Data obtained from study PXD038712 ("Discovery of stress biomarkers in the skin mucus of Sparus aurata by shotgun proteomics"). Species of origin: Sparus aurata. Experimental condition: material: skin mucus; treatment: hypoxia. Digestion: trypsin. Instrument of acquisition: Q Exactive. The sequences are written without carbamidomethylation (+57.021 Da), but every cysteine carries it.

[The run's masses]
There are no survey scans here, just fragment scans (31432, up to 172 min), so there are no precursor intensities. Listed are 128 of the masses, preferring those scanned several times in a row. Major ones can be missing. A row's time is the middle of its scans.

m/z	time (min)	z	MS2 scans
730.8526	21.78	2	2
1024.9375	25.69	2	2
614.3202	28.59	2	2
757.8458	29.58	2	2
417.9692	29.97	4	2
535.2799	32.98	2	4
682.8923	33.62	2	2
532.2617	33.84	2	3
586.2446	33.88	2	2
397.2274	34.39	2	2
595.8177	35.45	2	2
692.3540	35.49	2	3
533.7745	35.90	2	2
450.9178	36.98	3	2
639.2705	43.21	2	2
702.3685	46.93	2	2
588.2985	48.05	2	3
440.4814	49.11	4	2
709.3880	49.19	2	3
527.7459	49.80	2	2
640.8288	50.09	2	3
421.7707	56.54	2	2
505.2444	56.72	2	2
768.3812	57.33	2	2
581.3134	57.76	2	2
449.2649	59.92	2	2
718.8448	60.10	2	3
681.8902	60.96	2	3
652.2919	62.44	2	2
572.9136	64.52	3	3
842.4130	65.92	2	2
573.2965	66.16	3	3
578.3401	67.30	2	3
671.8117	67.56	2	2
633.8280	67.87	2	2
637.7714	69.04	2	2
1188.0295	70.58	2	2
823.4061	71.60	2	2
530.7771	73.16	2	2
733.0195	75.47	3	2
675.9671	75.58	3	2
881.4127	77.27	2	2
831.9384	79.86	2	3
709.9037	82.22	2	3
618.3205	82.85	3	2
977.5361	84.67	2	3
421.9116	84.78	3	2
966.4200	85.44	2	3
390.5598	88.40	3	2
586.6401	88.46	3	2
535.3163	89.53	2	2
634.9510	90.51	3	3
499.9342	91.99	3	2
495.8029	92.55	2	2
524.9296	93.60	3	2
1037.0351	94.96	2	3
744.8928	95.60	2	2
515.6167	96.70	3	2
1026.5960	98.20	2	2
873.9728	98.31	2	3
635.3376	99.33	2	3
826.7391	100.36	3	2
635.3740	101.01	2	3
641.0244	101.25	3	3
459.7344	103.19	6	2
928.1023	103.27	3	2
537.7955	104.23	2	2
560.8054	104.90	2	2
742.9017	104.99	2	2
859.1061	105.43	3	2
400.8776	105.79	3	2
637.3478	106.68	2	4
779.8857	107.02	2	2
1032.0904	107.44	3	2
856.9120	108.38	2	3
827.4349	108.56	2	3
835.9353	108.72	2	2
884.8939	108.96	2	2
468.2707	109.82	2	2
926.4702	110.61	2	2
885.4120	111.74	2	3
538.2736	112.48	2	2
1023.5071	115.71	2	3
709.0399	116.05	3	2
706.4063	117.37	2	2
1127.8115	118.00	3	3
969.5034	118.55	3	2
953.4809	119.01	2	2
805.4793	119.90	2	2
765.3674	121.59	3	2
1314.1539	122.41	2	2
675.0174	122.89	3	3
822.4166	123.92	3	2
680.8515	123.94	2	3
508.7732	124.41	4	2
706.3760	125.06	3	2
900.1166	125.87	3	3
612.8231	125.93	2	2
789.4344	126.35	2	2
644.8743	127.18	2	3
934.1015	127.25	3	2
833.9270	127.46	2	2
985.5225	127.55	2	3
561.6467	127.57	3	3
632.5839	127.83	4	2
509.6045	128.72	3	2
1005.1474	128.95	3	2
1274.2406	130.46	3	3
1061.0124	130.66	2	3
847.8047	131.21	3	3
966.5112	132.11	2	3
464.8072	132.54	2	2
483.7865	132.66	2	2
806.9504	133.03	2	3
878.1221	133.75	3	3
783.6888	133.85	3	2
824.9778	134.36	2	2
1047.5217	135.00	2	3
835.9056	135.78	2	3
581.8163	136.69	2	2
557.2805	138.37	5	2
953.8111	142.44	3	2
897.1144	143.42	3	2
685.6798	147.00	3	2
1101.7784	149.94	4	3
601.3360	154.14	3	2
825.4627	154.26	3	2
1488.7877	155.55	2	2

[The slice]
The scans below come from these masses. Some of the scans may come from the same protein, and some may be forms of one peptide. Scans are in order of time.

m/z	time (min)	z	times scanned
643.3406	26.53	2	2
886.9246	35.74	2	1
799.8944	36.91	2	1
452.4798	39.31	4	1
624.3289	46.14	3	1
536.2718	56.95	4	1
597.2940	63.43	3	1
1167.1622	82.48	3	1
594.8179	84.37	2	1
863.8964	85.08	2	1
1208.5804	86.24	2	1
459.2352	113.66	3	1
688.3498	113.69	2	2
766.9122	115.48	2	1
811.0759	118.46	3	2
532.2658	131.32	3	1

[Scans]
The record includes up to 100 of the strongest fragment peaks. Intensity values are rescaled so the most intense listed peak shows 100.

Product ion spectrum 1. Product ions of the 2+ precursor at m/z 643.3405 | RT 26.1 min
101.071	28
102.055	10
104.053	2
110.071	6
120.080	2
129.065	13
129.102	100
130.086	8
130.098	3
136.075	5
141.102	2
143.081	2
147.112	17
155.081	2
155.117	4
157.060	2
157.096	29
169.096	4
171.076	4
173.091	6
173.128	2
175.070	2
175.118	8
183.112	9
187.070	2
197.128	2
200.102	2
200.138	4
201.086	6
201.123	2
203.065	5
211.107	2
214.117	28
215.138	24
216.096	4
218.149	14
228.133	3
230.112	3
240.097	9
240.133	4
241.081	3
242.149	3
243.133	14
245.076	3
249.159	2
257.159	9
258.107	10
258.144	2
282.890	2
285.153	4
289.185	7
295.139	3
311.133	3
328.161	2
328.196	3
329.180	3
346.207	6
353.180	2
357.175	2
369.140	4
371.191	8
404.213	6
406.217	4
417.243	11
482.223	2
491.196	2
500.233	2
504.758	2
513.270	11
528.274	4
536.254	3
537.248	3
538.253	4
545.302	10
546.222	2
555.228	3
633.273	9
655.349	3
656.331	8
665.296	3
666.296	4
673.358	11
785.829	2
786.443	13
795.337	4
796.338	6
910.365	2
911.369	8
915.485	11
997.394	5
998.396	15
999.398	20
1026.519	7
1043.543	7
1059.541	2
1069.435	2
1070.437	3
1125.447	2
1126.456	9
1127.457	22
Explained peaks: 147.112 [y1 +K], 218.149 [y2 +A], 346.207 [y3 +Q], 417.243 [y4 +A], 545.302 [y5 +Q], 673.358 [y6 +Q], 786.443 [y7 +L], 915.485 [y8 +E], 1043.543 [y9 +Q], 243.133 [b2 +LE], 371.191 [b3 +Q], 500.233 [b4 +E], 129.102 [y1-H2O], 130.086 [y1-NH3], 200.138 [y2-H2O], 201.123 [y2-NH3], 328.196 [y3-H2O], 329.180 [y3-NH3], 528.274 [y5-NH3], 656.331 [y6-NH3], 1026.519 [y9-NH3], 513.270 [y9-H2O 2+], 353.180 [b3-H2O], 482.223 [b4-H2O], 215.138 [a2], 328.161 [int(QQA)], 101.071 [imm Q], 102.055 [imm E]
Assignment: LEQELQQAQAK
Estimated probability: 0.99
Other contenders: none
Source protein: Translocated promoter region, nuclear basket protein (TPR, A0A671VJL2)

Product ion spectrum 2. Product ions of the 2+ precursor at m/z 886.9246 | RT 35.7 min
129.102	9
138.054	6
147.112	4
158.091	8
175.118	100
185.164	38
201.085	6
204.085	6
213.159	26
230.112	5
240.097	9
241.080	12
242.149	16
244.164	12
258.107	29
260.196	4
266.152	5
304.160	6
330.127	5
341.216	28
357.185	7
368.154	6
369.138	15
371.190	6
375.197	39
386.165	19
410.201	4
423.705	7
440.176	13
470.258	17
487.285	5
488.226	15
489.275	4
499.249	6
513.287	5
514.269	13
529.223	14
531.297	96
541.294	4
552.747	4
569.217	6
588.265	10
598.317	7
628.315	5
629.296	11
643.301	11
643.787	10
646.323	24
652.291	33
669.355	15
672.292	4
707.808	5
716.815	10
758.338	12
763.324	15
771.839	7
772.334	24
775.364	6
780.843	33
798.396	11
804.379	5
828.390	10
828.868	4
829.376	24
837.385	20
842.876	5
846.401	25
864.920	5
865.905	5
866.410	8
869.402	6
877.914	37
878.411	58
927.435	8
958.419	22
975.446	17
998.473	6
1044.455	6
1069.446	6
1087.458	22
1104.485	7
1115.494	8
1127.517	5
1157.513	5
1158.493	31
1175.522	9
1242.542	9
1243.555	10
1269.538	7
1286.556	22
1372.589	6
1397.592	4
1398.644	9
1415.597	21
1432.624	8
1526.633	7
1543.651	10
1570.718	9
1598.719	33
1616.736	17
Explained peaks: 175.118 [y1 +R], 304.160 [y2 +E], 375.197 [y3 +A], 531.297 [y4 +R], 646.323 [y5 +D], 775.364 [y6 +E], 846.401 [y7 +A], 423.705 [y7 2+], 975.446 [y8 +E], 488.226 [y8 2+], 1104.485 [y9 +E], 552.747 [y9 2+], 1175.522 [y10 +A], 588.265 [y10 2+], 652.291 [y11 2+ +Q], 1432.624 [y12 +E], 716.815 [y12 2+], 780.843 [y13 2+ +Q], 837.385 [y14 2+ +L], 213.159 [b2 +VL], 341.216 [b3 +Q], 470.258 [b4 +E], 598.317 [b5 +Q], 669.355 [b6 +A], 798.396 [b7 +E], 927.435 [b8 +E], 998.473 [b9 +A], 1127.517 [b10 +E], 1242.542 [b11 +D], 1398.644 [b12 +R], 1598.719 [b14 +AE], 158.091 [y1-NH3], 357.185 [y3-H2O], 513.287 [y4-H2O], 514.269 [y4-NH3], 628.315 [y5-H2O], 629.296 [y5-NH3], 758.338 [y6-NH3], 828.390 [y7-H2O], 829.376 [y7-NH3], 958.419 [y8-NH3], 1087.458 [y9-NH3], 1157.513 [y10-H2O], 1158.493 [y10-NH3], 1286.556 [y11-NH3], 643.787 [y11-NH3 2+], 1415.597 [y12-NH3], 707.808 [y12-H2O 2+], 1543.651 [y13-NH3], 771.839 [y13-H2O 2+], 772.334 [y13-NH3 2+], 828.868 [y14-NH3 2+], 185.164 [a2], 1570.718 [a14], 877.914 [p-H2O 2+], 878.411 [p-NH3 2+], 201.085 [int(AE)], 230.112 [int(QE-CO)], 240.097 [int(QE-H2O)], 242.149 [int(LQ)], 258.107 [int(QE)], 330.127 [int(AEE)], 368.154 [int(QEQ-H2O)], 371.190 [int(LQE)], 386.165 [int(QEQ)], 499.249 [int(LQEQ)], 1243.555 [b11 isotope]
Assignment: VLQEQAEEAEDRAER
Estimated probability: 0.99
Other contenders: none
Source protein: Tropomyosin alpha-3 chain-like (LOC115581997, A0A671UX99)

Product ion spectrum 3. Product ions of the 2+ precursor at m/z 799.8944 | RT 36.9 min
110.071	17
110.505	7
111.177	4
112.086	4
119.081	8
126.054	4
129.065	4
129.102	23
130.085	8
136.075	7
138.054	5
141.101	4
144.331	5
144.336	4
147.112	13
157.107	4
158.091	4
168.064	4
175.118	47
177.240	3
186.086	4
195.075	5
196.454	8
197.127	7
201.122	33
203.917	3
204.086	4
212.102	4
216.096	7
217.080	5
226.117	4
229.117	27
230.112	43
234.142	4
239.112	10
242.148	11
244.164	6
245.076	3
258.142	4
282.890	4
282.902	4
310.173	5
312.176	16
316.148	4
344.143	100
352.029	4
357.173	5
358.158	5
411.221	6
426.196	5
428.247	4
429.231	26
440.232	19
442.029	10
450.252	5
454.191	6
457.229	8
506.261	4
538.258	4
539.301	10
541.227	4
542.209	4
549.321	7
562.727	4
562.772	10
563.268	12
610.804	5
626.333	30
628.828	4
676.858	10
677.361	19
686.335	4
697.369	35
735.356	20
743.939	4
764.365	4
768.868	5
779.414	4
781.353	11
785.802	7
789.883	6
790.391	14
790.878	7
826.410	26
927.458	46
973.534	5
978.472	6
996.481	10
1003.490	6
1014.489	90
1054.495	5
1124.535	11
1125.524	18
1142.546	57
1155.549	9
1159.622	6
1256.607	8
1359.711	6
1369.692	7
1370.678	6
Explained peaks: 175.118 [y1 +R], 312.176 [y2 +H], 440.232 [y3 +Q], 539.301 [y4 +V], 626.333 [y5 +S], 697.369 [y6 +A], 826.410 [y7 +E], 927.458 [y8 +T], 1014.489 [y9 +S], 1142.546 [y10 +Q], 229.117 [b2 +LD], 344.143 [b3 +D], 457.229 [b4 +I], 157.107 [y1-H2O], 158.091 [y1-NH3], 996.481 [y9-H2O], 1124.535 [y10-H2O], 1125.524 [y10-NH3], 562.772 [y10-H2O 2+], 563.268 [y10-NH3 2+], 201.122 [a2], 316.148 [a3], 429.231 [a4], 790.878 [p-H2O 2+], 216.096 [int(QS)], 242.148 [int(IQ)], 258.142 [int(ASV)], 357.173 [int(DIQ)], 110.071 [imm H], 112.086 [imm R-NH3]
Assignment: LDDIQSTEASVQHR
Estimated probability: 0.99
Other contenders: none
Source protein: Translocated promoter region, nuclear basket protein (TPR, A0A671VJL2)

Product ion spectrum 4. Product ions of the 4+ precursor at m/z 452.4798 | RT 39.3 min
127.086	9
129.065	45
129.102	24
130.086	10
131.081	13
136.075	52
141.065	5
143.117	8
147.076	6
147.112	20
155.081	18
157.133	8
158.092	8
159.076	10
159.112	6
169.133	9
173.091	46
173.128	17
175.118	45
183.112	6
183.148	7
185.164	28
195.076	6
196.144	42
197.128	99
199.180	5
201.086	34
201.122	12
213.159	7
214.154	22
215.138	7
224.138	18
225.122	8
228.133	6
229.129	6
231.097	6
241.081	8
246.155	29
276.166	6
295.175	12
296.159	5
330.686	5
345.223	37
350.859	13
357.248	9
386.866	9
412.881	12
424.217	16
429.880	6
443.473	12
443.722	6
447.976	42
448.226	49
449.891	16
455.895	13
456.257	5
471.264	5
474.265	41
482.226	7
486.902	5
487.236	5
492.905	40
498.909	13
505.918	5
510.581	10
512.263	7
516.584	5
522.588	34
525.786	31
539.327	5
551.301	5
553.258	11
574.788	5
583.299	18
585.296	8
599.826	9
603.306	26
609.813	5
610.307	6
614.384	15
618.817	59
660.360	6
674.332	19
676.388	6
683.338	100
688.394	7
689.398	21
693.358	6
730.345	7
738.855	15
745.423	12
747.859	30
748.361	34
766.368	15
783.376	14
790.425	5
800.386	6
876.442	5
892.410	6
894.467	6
Explained peaks: 175.118 [y1 +R], 246.155 [y2 +A], 345.223 [y3 +V], 474.265 [y4 +E], 603.306 [y5 +E], 766.368 [y6 +Y], 894.467 [y7 +K], 525.786 [y8 2+ +R], 350.859 [y8 3+], 583.299 [y9 2+ +D], 618.817 [y10 2+ +A], 412.881 [y10 3+], 683.338 [y11 2+ +E], 455.895 [y11 3+], 747.859 [y12 2+ +E], 498.909 [y12 3+], 783.376 [y13 2+ +A], 522.588 [y13 3+], 158.092 [y1-NH3], 229.129 [y2-NH3], 456.257 [y4-H2O], 585.296 [y5-H2O], 748.361 [y6-H2O], 574.788 [y9-NH3 2+], 609.813 [y10-H2O 2+], 610.307 [y10-NH3 2+], 674.332 [y11-H2O 2+], 738.855 [y12-H2O 2+], 224.138 [b2-H2O], 225.122 [b2-NH3], 295.175 [b3-H2O], 296.159 [b3-NH3], 424.217 [b4-H2O], 553.258 [b5-H2O], 512.263 [b9-H2O 2+], 214.154 [a2], 447.976 [p-H2O 4+], 173.091 [int(AE-CO)], 201.086 [int(AE)], 471.264 [int(ADRK)], 136.075 [imm Y], 448.226 [p-H2O 4+ isotope]
Assignment: QIAEEADRKYEEVAR
Estimated probability: 0.99
Other contenders: none
Source protein: Tropomyosin alpha-3 chain-like (LOC115581997, A0A671UX99)

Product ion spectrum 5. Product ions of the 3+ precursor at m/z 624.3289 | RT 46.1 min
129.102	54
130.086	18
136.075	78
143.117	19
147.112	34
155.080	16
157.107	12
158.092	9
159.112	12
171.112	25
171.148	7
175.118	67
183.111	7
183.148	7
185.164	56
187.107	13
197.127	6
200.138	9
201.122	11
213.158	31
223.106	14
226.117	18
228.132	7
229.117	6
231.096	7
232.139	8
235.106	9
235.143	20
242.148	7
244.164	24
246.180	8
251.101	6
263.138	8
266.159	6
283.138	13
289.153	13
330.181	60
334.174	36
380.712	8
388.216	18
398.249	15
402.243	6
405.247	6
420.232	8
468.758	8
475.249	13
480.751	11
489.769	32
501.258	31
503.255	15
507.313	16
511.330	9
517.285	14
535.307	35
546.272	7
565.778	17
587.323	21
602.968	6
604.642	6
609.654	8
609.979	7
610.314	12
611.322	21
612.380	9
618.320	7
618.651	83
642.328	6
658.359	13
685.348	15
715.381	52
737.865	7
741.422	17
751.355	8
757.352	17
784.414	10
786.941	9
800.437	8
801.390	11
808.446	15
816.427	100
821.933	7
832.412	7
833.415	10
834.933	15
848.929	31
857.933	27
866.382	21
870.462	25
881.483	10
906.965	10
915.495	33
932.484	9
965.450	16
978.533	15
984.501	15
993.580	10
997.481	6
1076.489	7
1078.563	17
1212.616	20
Explained peaks: 175.118 [y1 +R], 503.255 [y4 +AQE], 330.181 [y5 2+ +R], 501.258 [y8 2+ +NLD], 565.778 [y9 2+ +E], 801.390 [y13 2+], 857.933 [y14 2+ +L], 398.249 [b3 +RLQ], 511.330 [b4 +L], 612.380 [b5 +T], 741.422 [b6 +E], 870.462 [b7 +E], 984.501 [b8 +N], 1212.616 [b10 +LD], 784.414 [b13 2+ +RAQ], 848.929 [b14 2+ +E], 157.107 [y1-H2O], 158.092 [y1-NH3], 642.328 [y5-NH3], 757.352 [y6-NH3], 618.320 [p-H2O 3+], 618.651 [p-NH3 3+]
Assignment: RLQLTEENLDRAQER
Estimated probability: 0.99
Other contenders: none
Source protein: Tropomyosin alpha-3 chain-like (LOC115581997, A0A671UX99)

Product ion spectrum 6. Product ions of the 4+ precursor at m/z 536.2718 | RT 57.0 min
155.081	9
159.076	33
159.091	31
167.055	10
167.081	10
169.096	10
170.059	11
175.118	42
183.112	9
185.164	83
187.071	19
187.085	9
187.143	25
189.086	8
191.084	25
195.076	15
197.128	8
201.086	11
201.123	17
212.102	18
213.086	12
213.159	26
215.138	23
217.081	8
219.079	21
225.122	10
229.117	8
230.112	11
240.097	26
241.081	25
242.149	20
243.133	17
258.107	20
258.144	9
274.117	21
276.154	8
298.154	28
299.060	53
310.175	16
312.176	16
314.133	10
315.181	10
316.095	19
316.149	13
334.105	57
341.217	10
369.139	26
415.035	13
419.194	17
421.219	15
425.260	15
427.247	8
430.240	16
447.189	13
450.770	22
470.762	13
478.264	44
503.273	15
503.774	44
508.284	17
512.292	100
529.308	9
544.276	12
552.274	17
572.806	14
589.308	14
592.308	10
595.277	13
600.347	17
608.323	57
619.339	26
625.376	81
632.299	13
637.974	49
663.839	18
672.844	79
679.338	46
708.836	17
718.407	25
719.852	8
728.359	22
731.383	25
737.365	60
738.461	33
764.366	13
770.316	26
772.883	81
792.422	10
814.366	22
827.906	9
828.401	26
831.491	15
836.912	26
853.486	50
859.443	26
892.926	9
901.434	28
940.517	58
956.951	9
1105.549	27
Against scan 2, the neutral mass is about 369.22 Da heavier. Shared peaks include scan 2's b2 and b3. Moved by the same mass, divided by the ion's charge: that scan's y7 2+ to 608.323 (y10 2+ here), y8 2+ to 672.844 (y11 2+ here), y9 2+ to 737.365 (y12 2+ here), y10 2+ to 772.883 (y13 2+ here), y11 2+ to 836.912 (y14 2+ here).
Explained peaks: 450.770 [y7 2+], 508.284 [y8 2+ +D], 572.806 [y9 2+ +E], 608.323 [y10 2+ +A], 672.844 [y11 2+ +E], 737.365 [y12 2+ +E], 772.883 [y13 2+ +A], 836.912 [y14 2+ +Q], 901.434 [y15 2+ +E], 213.159 [b2 +VL], 341.217 [b3 +Q], 258.144 [y2-NH3], 663.839 [y11-H2O 2+], 728.359 [y12-H2O 2+], 764.366 [y13-NH3 2+], 827.906 [y14-H2O 2+], 828.401 [y14-NH3 2+], 892.926 [y15-NH3 2+], 956.951 [y16-NH3 2+], 185.164 [a2]
Assignment: VLQEQAEEAEDRAERLQK
Estimated probability: 0.90
Other contenders: none
Source protein: Tropomyosin alpha-3 chain-like (LOC115581997, A0A671UX99)
Probable second peptide in the scan: MSDLLSIHR, 2+, precursor 536.29. Ions: 175.118 [y1], 219.079 [b2], 312.176 [y2], 334.105 [b3], 425.260 [y3], 447.189 [b4], 512.292 [y4], 625.376 [y5], 738.461 [y6], 853.486 [y7], 940.517 [y8]

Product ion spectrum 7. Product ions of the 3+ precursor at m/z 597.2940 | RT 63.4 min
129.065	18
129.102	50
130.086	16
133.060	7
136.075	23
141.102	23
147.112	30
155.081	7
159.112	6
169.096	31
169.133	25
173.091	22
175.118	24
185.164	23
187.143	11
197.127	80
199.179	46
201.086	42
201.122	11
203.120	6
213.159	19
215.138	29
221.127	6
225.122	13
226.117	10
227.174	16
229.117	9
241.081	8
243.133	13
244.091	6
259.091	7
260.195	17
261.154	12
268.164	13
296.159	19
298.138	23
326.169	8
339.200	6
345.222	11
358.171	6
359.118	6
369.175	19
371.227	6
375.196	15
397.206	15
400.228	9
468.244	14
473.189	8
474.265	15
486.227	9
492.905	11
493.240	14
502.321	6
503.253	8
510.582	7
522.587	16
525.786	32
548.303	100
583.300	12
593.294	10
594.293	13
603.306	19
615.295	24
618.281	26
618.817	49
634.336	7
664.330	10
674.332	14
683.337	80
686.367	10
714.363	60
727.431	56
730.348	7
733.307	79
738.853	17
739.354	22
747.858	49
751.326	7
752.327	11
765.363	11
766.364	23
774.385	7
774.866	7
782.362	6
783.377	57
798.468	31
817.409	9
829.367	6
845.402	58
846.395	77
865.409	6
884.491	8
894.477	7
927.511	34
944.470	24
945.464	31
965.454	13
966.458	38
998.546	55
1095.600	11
Explained peaks: 147.112 [y1 +K], 261.154 [y2 +N], 375.196 [y3 +N], 503.253 [y4 +Q], 618.281 [y5 +D], 733.307 [y6 +D], 846.395 [y7 +L], 945.464 [y8 +V], 371.227 [b3 +KIE], 615.295 [b5 +ED], 714.363 [b6 +V], 845.402 [b7 +M], 944.470 [b8 +V], 765.363 [b13 2+], 129.102 [y1-H2O], 130.086 [y1-NH3], 358.171 [y3-NH3], 486.227 [y4-NH3], 829.367 [y7-NH3], 686.367 [a6], 817.409 [a7], 359.118 [int(DDQ)], 473.189 [int(EEDV)]
Assignment: KIEEDVMVLDDQNNK
Estimated probability: 0.90
Other contenders: none
Source protein: Myosin-9 (MYH9, A0A671YF98)

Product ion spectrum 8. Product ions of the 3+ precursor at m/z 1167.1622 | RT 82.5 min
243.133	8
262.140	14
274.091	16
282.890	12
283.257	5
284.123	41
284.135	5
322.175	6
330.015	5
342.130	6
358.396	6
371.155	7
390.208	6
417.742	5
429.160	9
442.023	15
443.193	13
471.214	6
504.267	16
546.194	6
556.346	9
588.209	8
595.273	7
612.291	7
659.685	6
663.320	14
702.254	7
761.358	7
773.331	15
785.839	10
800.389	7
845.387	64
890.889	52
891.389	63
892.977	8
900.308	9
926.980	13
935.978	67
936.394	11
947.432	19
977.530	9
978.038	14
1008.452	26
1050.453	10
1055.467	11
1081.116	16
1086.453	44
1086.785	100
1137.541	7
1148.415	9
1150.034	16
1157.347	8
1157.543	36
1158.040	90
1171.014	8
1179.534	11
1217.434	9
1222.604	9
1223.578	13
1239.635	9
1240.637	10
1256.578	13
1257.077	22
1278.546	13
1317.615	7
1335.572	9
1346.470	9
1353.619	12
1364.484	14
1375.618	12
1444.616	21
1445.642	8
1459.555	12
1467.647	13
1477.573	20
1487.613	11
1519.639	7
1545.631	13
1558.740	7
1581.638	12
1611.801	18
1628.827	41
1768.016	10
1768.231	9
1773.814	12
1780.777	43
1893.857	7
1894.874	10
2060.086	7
Explained peaks: 262.140 [y2 +DK], 504.267 [y4 +LE], 845.387 [y7 +PED], 1008.452 [y8 +Y], 1223.578 [y10 +SK], 612.291 [y10 2+], 1467.647 [y12 +DE], 1780.777 [y15 +PSE], 890.889 [y15 2+], 1893.857 [y16 +L], 947.432 [y16 2+], 1055.467 [y18 2+ +SE], 1278.546 [y22 2+], 1335.572 [y24 2+ +GG], 1487.613 [y27 2+ +SGC], 1086.453 [y30 3+ +PAD], 243.133 [b2 +EL], 1477.573 [b15], 322.175 [b3-H2O], 595.273 [b6-H2O], 1459.555 [b15-H2O], 284.123 [int(PAD)], 342.130 [int(PED)], 371.155 [int(PADS)], 429.160 [int(PSED)], 588.209 [int(PADSGC)], 891.389 [y15 2+ isotope], 1086.785 [y30 3+ isotope], 1894.874 [y16 isotope]
Assignment: ELPADSGCGGSETESELPSEDESKYPEDLEDK
Estimated probability: 0.90
Other contenders: none
Source protein: Cullin 7 (CUL7, A0A671YEL9)

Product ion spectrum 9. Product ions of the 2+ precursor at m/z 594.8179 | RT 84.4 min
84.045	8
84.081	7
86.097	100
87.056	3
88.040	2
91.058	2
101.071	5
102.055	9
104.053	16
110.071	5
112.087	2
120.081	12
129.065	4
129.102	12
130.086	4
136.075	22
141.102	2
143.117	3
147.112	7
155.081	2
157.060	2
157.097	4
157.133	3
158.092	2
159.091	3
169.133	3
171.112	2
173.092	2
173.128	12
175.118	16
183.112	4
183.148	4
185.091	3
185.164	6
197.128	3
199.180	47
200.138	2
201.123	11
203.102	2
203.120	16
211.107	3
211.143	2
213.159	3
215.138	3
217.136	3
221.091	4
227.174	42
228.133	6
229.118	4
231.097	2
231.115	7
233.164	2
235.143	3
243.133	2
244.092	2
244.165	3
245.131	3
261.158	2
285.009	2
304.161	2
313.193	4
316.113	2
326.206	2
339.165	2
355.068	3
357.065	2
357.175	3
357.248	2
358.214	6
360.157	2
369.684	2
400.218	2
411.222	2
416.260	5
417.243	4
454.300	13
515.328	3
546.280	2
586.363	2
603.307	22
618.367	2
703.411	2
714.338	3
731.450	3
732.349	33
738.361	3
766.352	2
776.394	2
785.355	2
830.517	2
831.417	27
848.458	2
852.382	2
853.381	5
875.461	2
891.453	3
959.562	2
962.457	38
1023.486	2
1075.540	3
Explained peaks: 175.118 [y1 +R], 304.161 [y2 +E], 417.243 [y3 +L], 546.280 [y4 +E], 603.307 [y5 +G], 732.349 [y6 +E], 831.417 [y7 +V], 962.457 [y8 +M], 1075.540 [y9 +L], 227.174 [b2 +LL], 358.214 [b3 +M], 158.092 [y1-NH3], 400.218 [y3-NH3], 714.338 [y6-H2O], 199.180 [a2], 201.123 [int(VE-CO)], 203.120 [int(MV-CO)], 211.107 [int(VE-H2O)], 215.138 [int(EL-CO)], 217.136 [int(LM-CO)], 229.118 [int(VE)], 231.115 [int(MV)], 243.133 [int(EL)], 245.131 [int(LM)], 316.113 [int(EGE)], 360.157 [int(MVE)], 84.045 [imm E-H2O], 86.097 [imm L/I], 102.055 [imm E], 104.053 [imm M], 112.087 [imm R-NH3]
Assignment: LLMVEGELER
Estimated probability: 0.99
Other contenders: none
Source protein: Tropomyosin alpha-3 chain-like (LOC115581997, A0A671UX99)

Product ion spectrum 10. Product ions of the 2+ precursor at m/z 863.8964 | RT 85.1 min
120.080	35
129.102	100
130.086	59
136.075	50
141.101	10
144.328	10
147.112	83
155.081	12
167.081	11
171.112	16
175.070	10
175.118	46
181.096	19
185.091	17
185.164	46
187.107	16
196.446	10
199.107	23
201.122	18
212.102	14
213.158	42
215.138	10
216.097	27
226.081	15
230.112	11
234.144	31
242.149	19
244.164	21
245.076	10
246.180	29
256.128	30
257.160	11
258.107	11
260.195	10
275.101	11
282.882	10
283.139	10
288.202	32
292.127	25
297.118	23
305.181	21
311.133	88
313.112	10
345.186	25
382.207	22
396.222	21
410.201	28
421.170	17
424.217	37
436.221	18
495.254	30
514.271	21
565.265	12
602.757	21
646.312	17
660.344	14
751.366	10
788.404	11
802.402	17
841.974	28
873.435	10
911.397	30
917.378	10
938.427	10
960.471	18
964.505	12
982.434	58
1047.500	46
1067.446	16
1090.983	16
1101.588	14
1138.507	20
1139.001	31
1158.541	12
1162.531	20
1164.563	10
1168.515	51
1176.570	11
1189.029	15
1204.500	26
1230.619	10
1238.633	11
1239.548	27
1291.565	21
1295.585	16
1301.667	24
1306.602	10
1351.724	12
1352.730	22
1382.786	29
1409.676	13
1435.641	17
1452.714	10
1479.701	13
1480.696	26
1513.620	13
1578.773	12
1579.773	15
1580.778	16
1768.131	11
Explained peaks: 147.112 [y1 +K], 234.144 [y2 +S], 305.181 [y3 +A], 436.221 [y4 +M], 565.265 [y5 +E], 1067.446 [y9], 1204.500 [y10 +H], 602.757 [y10 2+], 751.366 [y13 2+ +ALL], 226.081 [b2 +(pyro)-QN], 297.118 [b3 +A], 410.201 [b4 +L], 660.344 [b6 +LH], 788.404 [b7 +Q], 1047.500 [b9 +QM], 1162.531 [b10 +D], 1291.565 [b11 +E], 129.102 [y1-H2O], 130.086 [y1-NH3], 382.207 [a4]
Assignment: (pyro)-QNALLHQQMDEMASK
Estimated probability: 0.99
Other contenders: none
Source protein: Translocated promoter region, nuclear basket protein (TPR, A0A671VJL2)
Probable second peptide in the scan: SQNCAWACTNDVFR, 2+, precursor 864.86. Ions: 175.118 [y1], 216.097 [b2], 911.397 [y7], 982.434 [y8], 1168.515 [y9], 1239.548 [y10], 1513.620 [y12]

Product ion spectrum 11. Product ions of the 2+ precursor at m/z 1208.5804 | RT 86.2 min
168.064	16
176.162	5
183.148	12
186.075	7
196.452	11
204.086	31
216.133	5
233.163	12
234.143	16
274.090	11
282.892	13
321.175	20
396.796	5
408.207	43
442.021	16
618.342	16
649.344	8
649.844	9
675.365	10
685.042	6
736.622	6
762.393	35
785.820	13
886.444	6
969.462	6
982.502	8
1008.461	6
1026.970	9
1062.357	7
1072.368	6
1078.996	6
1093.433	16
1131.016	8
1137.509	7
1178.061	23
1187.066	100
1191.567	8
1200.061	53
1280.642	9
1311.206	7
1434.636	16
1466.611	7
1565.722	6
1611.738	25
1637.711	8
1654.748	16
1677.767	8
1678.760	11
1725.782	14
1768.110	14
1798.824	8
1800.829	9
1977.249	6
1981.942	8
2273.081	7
Explained peaks: 234.143 [y2 +SK], 321.175 [y3 +S], 408.207 [y4 +S], 618.342 [y6 +PI], 675.365 [y7 +G], 762.393 [y8 +S], 1008.461 [y10 +MD], 1137.509 [y11 +E], 1434.636 [y14 +PAE], 1677.767 [y16 +SR], 982.502 [b8], 1654.748 [b14], 216.133 [y2-H2O], 1637.711 [b14-NH3], 233.163 [a2], 1200.061 [p-NH3 2+], 1678.760 [y16 isotope]
Assignment: IFSSFR(cit)SRPAEEMDSGPISSSK
Estimated probability: 0.55
Other contenders: IFSSFRSR(cit)PAEEMDSGPISSSK, 0.25
Source protein: Caspase-3 (CASP3, A0A671VEE6), if the peptide is right

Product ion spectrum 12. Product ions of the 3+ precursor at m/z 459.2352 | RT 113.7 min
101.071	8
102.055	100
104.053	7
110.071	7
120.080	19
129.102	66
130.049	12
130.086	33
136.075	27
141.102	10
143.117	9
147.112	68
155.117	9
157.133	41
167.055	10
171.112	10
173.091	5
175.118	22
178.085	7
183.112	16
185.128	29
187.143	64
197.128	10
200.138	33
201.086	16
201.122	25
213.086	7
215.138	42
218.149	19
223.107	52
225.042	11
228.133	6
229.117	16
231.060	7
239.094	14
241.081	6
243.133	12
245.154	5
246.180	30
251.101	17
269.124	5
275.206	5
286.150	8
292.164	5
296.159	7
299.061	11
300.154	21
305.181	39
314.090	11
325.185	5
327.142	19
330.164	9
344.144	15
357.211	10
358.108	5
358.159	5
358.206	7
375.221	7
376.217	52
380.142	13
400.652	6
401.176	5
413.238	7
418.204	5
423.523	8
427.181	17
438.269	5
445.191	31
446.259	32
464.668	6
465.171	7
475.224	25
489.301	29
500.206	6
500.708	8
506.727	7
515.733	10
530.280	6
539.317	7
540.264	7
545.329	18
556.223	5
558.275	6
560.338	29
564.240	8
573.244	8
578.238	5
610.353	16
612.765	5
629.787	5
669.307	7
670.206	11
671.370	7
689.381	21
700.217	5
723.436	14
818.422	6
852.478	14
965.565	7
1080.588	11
Explained peaks: 147.112 [y1 +K], 218.149 [y2 +A], 305.181 [y3 +S], 376.217 [y4 +A], 489.301 [y5 +L], 245.154 [y5 2+], 560.338 [y6 +A], 689.381 [y7 +E], 818.422 [y8 +E], 215.138 [b2 +TI], 330.164 [b3 +D], 445.191 [b4 +D], 558.275 [b5 +L], 129.102 [y1-H2O], 130.086 [y1-NH3], 200.138 [y2-H2O], 201.122 [y2-NH3], 358.206 [y4-H2O], 671.370 [y7-H2O], 197.128 [b2-H2O], 427.181 [b4-H2O], 540.264 [b5-H2O], 669.307 [b6-H2O], 187.143 [a2], 530.280 [a5], 344.144 [int(IDD)], 358.159 [int(DLE)], 102.055 [imm E]
Assignment: TIDDLEEALASAK
Estimated probability: 0.99
Other contenders: none
Source protein: Tropomyosin alpha-3 chain-like (LOC115581997, A0A671UX99)

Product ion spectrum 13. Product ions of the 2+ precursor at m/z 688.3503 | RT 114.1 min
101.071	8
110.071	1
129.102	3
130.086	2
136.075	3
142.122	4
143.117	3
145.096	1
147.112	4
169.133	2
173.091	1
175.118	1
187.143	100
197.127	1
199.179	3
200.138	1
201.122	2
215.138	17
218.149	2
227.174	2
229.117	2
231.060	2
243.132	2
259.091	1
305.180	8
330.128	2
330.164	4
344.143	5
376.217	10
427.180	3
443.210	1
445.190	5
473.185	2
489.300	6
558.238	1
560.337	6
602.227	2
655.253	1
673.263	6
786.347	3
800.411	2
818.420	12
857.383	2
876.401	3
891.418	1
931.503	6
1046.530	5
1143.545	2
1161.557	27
The same neutral mass as scan 12, in a different charge state and at about the same time. Recurring here: scan 12's b4, y1, y2, y3, y4, y5, y6 and y8.
Explained peaks: 147.112 [y1 +K], 218.149 [y2 +A], 305.180 [y3 +S], 376.217 [y4 +A], 489.300 [y5 +L], 560.337 [y6 +A], 818.420 [y8 +EE], 931.503 [y9 +L], 1046.530 [y10 +D], 1161.557 [y11 +D], 215.138 [b2 +TI], 330.164 [b3 +D], 445.190 [b4 +D], 129.102 [y1-H2O], 130.086 [y1-NH3], 200.138 [y2-H2O], 201.122 [y2-NH3], 800.411 [y8-H2O], 1143.545 [y11-H2O], 197.127 [b2-H2O], 427.180 [b4-H2O], 187.143 [a2], 229.117 [int(ID)], 231.060 [int(DD)], 243.132 [int(LE)], 259.091 [int(EE)], 330.128 [int(EEA)], 344.143 [int(IDD)], 443.210 [int(LEEA)], 473.185 [int(DDLE)]
Assignment: TIDDLEEALASAK
Estimated probability: 0.99
Other contenders: none
Source protein: Tropomyosin alpha-3 chain-like (LOC115581997, A0A671UX99)

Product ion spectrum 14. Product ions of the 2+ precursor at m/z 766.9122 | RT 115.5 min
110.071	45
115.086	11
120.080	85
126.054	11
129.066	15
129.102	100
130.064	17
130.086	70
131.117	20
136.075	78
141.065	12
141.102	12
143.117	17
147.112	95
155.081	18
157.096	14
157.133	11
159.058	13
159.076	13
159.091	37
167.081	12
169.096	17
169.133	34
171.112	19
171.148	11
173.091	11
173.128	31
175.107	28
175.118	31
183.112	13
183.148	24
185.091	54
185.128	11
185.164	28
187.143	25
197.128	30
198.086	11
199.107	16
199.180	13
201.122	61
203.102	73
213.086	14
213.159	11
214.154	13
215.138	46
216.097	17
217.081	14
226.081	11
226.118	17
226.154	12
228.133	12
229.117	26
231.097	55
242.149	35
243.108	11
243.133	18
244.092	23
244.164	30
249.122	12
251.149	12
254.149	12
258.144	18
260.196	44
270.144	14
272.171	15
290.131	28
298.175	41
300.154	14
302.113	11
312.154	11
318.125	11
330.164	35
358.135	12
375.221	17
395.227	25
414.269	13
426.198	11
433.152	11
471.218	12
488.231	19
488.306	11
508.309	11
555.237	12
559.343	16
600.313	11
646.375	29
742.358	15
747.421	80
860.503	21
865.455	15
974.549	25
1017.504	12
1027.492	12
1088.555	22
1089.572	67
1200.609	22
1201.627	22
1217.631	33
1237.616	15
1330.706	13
Explained peaks: 147.112 [y1 +K], 260.196 [y2 +I], 375.221 [y3 +D], 488.306 [y4 +L], 559.343 [y5 +A], 646.375 [y6 +S], 747.421 [y7 +T], 860.503 [y8 +I], 974.549 [y9 +N], 1089.572 [y10 +D], 1217.631 [y11 +Q], 1330.706 [y12 +I], 203.102 [b2 +TT], 129.102 [y1-H2O], 130.086 [y1-NH3], 1200.609 [y11-NH3], 600.313 [y11-H2O 2+], 185.091 [b2-H2O], 298.175 [b3-H2O], 1027.492 [b10-H2O], 175.107 [a2], 300.154 [int(ALD)], 358.135 [int(QDN)], 471.218 [int(IQDN)]
Assignment: TTIQDNITSALDIK
Estimated probability: 0.99
Other contenders: none
Source protein: Conserved oligomeric Golgi complex subunit 5 (COG5, A0A671VD51)

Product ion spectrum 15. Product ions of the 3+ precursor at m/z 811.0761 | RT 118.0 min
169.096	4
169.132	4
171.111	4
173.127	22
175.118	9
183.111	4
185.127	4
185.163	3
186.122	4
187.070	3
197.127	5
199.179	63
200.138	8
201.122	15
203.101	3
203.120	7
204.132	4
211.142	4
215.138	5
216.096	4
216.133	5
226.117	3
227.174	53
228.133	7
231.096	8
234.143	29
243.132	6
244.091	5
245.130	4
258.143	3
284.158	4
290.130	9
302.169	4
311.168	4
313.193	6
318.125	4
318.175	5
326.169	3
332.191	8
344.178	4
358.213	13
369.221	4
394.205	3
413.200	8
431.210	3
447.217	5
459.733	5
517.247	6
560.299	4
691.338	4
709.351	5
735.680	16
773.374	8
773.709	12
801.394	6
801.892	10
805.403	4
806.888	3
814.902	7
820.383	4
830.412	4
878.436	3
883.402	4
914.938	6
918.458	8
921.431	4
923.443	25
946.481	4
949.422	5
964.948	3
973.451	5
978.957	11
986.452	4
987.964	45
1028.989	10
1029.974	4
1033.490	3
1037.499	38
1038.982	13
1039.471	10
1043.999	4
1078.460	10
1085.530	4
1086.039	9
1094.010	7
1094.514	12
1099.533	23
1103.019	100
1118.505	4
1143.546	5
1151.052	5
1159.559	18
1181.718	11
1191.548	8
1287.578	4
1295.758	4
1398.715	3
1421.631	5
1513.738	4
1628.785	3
Explained peaks: 234.143 [y2 +SK], 918.458 [y8], 459.733 [y8 2+], 1033.490 [y9 +D], 517.247 [y9 2+], 709.351 [y12 2+ +RVE], 830.412 [y14 2+ +LE], 923.443 [y16 2+ +GE], 987.964 [y17 2+ +E], 1037.499 [y18 2+ +V], 1103.019 [y19 2+ +M], 735.680 [y19 3+], 1159.559 [y20 2+ +L], 773.374 [y20 3+], 227.174 [b2 +LL], 358.213 [b3 +M], 1398.715 [b12], 1513.738 [b13 +D], 1099.533 [b19 2+], 216.133 [y2-H2O], 914.938 [y16-NH3 2+], 978.957 [y17-H2O 2+], 1028.989 [y18-NH3 2+], 1094.010 [y19-H2O 2+], 1094.514 [y19-NH3 2+], 1151.052 [y20-NH3 2+], 199.179 [a2], 187.070 [int(EG)], 215.138 [int(EL-CO)], 243.132 [int(EL)], 245.130 [int(LM)], 773.709 [y20 3+ isotope]
Assignment: LLMVEGELERVEDRAEQAESK
Estimated probability: 0.99
Other contenders: none
Source protein: Tropomyosin alpha-3 chain-like (LOC115581997, A0A671UX99)

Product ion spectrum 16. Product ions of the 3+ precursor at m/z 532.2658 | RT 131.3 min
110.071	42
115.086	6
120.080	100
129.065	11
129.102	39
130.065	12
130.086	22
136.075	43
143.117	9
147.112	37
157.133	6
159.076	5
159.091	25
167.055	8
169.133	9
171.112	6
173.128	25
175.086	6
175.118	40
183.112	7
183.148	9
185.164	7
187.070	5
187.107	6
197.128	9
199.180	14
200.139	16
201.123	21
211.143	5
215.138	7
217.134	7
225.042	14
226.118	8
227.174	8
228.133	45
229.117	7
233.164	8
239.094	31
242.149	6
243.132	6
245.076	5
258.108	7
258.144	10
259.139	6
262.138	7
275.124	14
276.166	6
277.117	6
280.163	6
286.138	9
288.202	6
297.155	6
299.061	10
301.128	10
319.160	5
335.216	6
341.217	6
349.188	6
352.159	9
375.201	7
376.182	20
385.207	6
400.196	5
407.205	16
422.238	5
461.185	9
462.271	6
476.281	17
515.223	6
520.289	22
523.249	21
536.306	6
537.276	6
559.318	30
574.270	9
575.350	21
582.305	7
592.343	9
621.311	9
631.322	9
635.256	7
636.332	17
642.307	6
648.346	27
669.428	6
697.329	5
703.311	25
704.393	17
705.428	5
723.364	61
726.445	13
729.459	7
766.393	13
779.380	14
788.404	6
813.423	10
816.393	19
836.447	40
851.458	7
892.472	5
Explained peaks: 175.118 [y1 +R], 276.166 [y2 +T], 407.205 [y3 +M], 520.289 [y4 +I], 648.346 [y5 +Q], 779.380 [y6 +M], 892.472 [y7 +L], 275.124 [b2 +HH], 461.185 [b4 +GE], 574.270 [b5 +L], 703.311 [b6 +E], 352.159 [b6 2+], 816.393 [b7 +L], 259.139 [y2-NH3], 631.322 [y5-NH3], 788.404 [a7], 110.071 [imm H]
Assignment: HHGELELMQIMTR
Estimated probability: 0.99
Other contenders: none
Source protein: Caspase-3 (CASP3, A0A671VEE6)

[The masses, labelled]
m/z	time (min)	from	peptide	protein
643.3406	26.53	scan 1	LEQELQQAQAK	TPR
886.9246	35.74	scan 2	VLQEQAEEAEDRAER	Tropomyosin alpha-3 chain-like (A0A671UX99)
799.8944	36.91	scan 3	LDDIQSTEASVQHR	TPR
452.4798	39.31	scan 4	QIAEEADRKYEEVAR	Tropomyosin alpha-3 chain-like (A0A671UX99)
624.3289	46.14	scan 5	RLQLTEENLDRAQER	Tropomyosin alpha-3 chain-like (A0A671UX99)
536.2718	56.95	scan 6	VLQEQAEEAEDRAERLQK	Tropomyosin alpha-3 chain-like (A0A671UX99)
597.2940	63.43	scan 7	KIEEDVMVLDDQNNK	MYH9
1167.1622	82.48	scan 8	ELPADSGCGGSETESELPSEDESKYPEDLEDK	CUL7
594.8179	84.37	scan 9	LLMVEGELER	Tropomyosin alpha-3 chain-like (A0A671UX99)
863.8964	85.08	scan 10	(pyro)-QNALLHQQMDEMASK	TPR
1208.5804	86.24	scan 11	IFSSFR(cit)SRPAEEMDSGPISSSK (uncertain)	CASP3, if the peptide is right
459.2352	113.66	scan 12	TIDDLEEALASAK	Tropomyosin alpha-3 chain-like (A0A671UX99)
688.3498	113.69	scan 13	TIDDLEEALASAK	Tropomyosin alpha-3 chain-like (A0A671UX99)
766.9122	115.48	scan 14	TTIQDNITSALDIK	COG5
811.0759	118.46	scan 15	LLMVEGELERVEDRAEQAESK	Tropomyosin alpha-3 chain-like (A0A671UX99)
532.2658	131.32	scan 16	HHGELELMQIMTR	CASP3

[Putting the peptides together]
- Scans 1, 3 and 10: 3 peptides of Translocated promoter region, nuclear basket protein (TPR, A0A671VJL2). These scans cover residues 155-168, 1117-1131 and 1248-1258 of its 2072 residues.
- Scans 2, 4, 5, 6, 9, 12, 13 and 15: 7 peptides of Tropomyosin alpha-3 chain-like (LOC115581997, A0A671UX99). These scans cover residues 17-34, 56-70, 118-132, 134-154 and 217-229 of its 249 residues.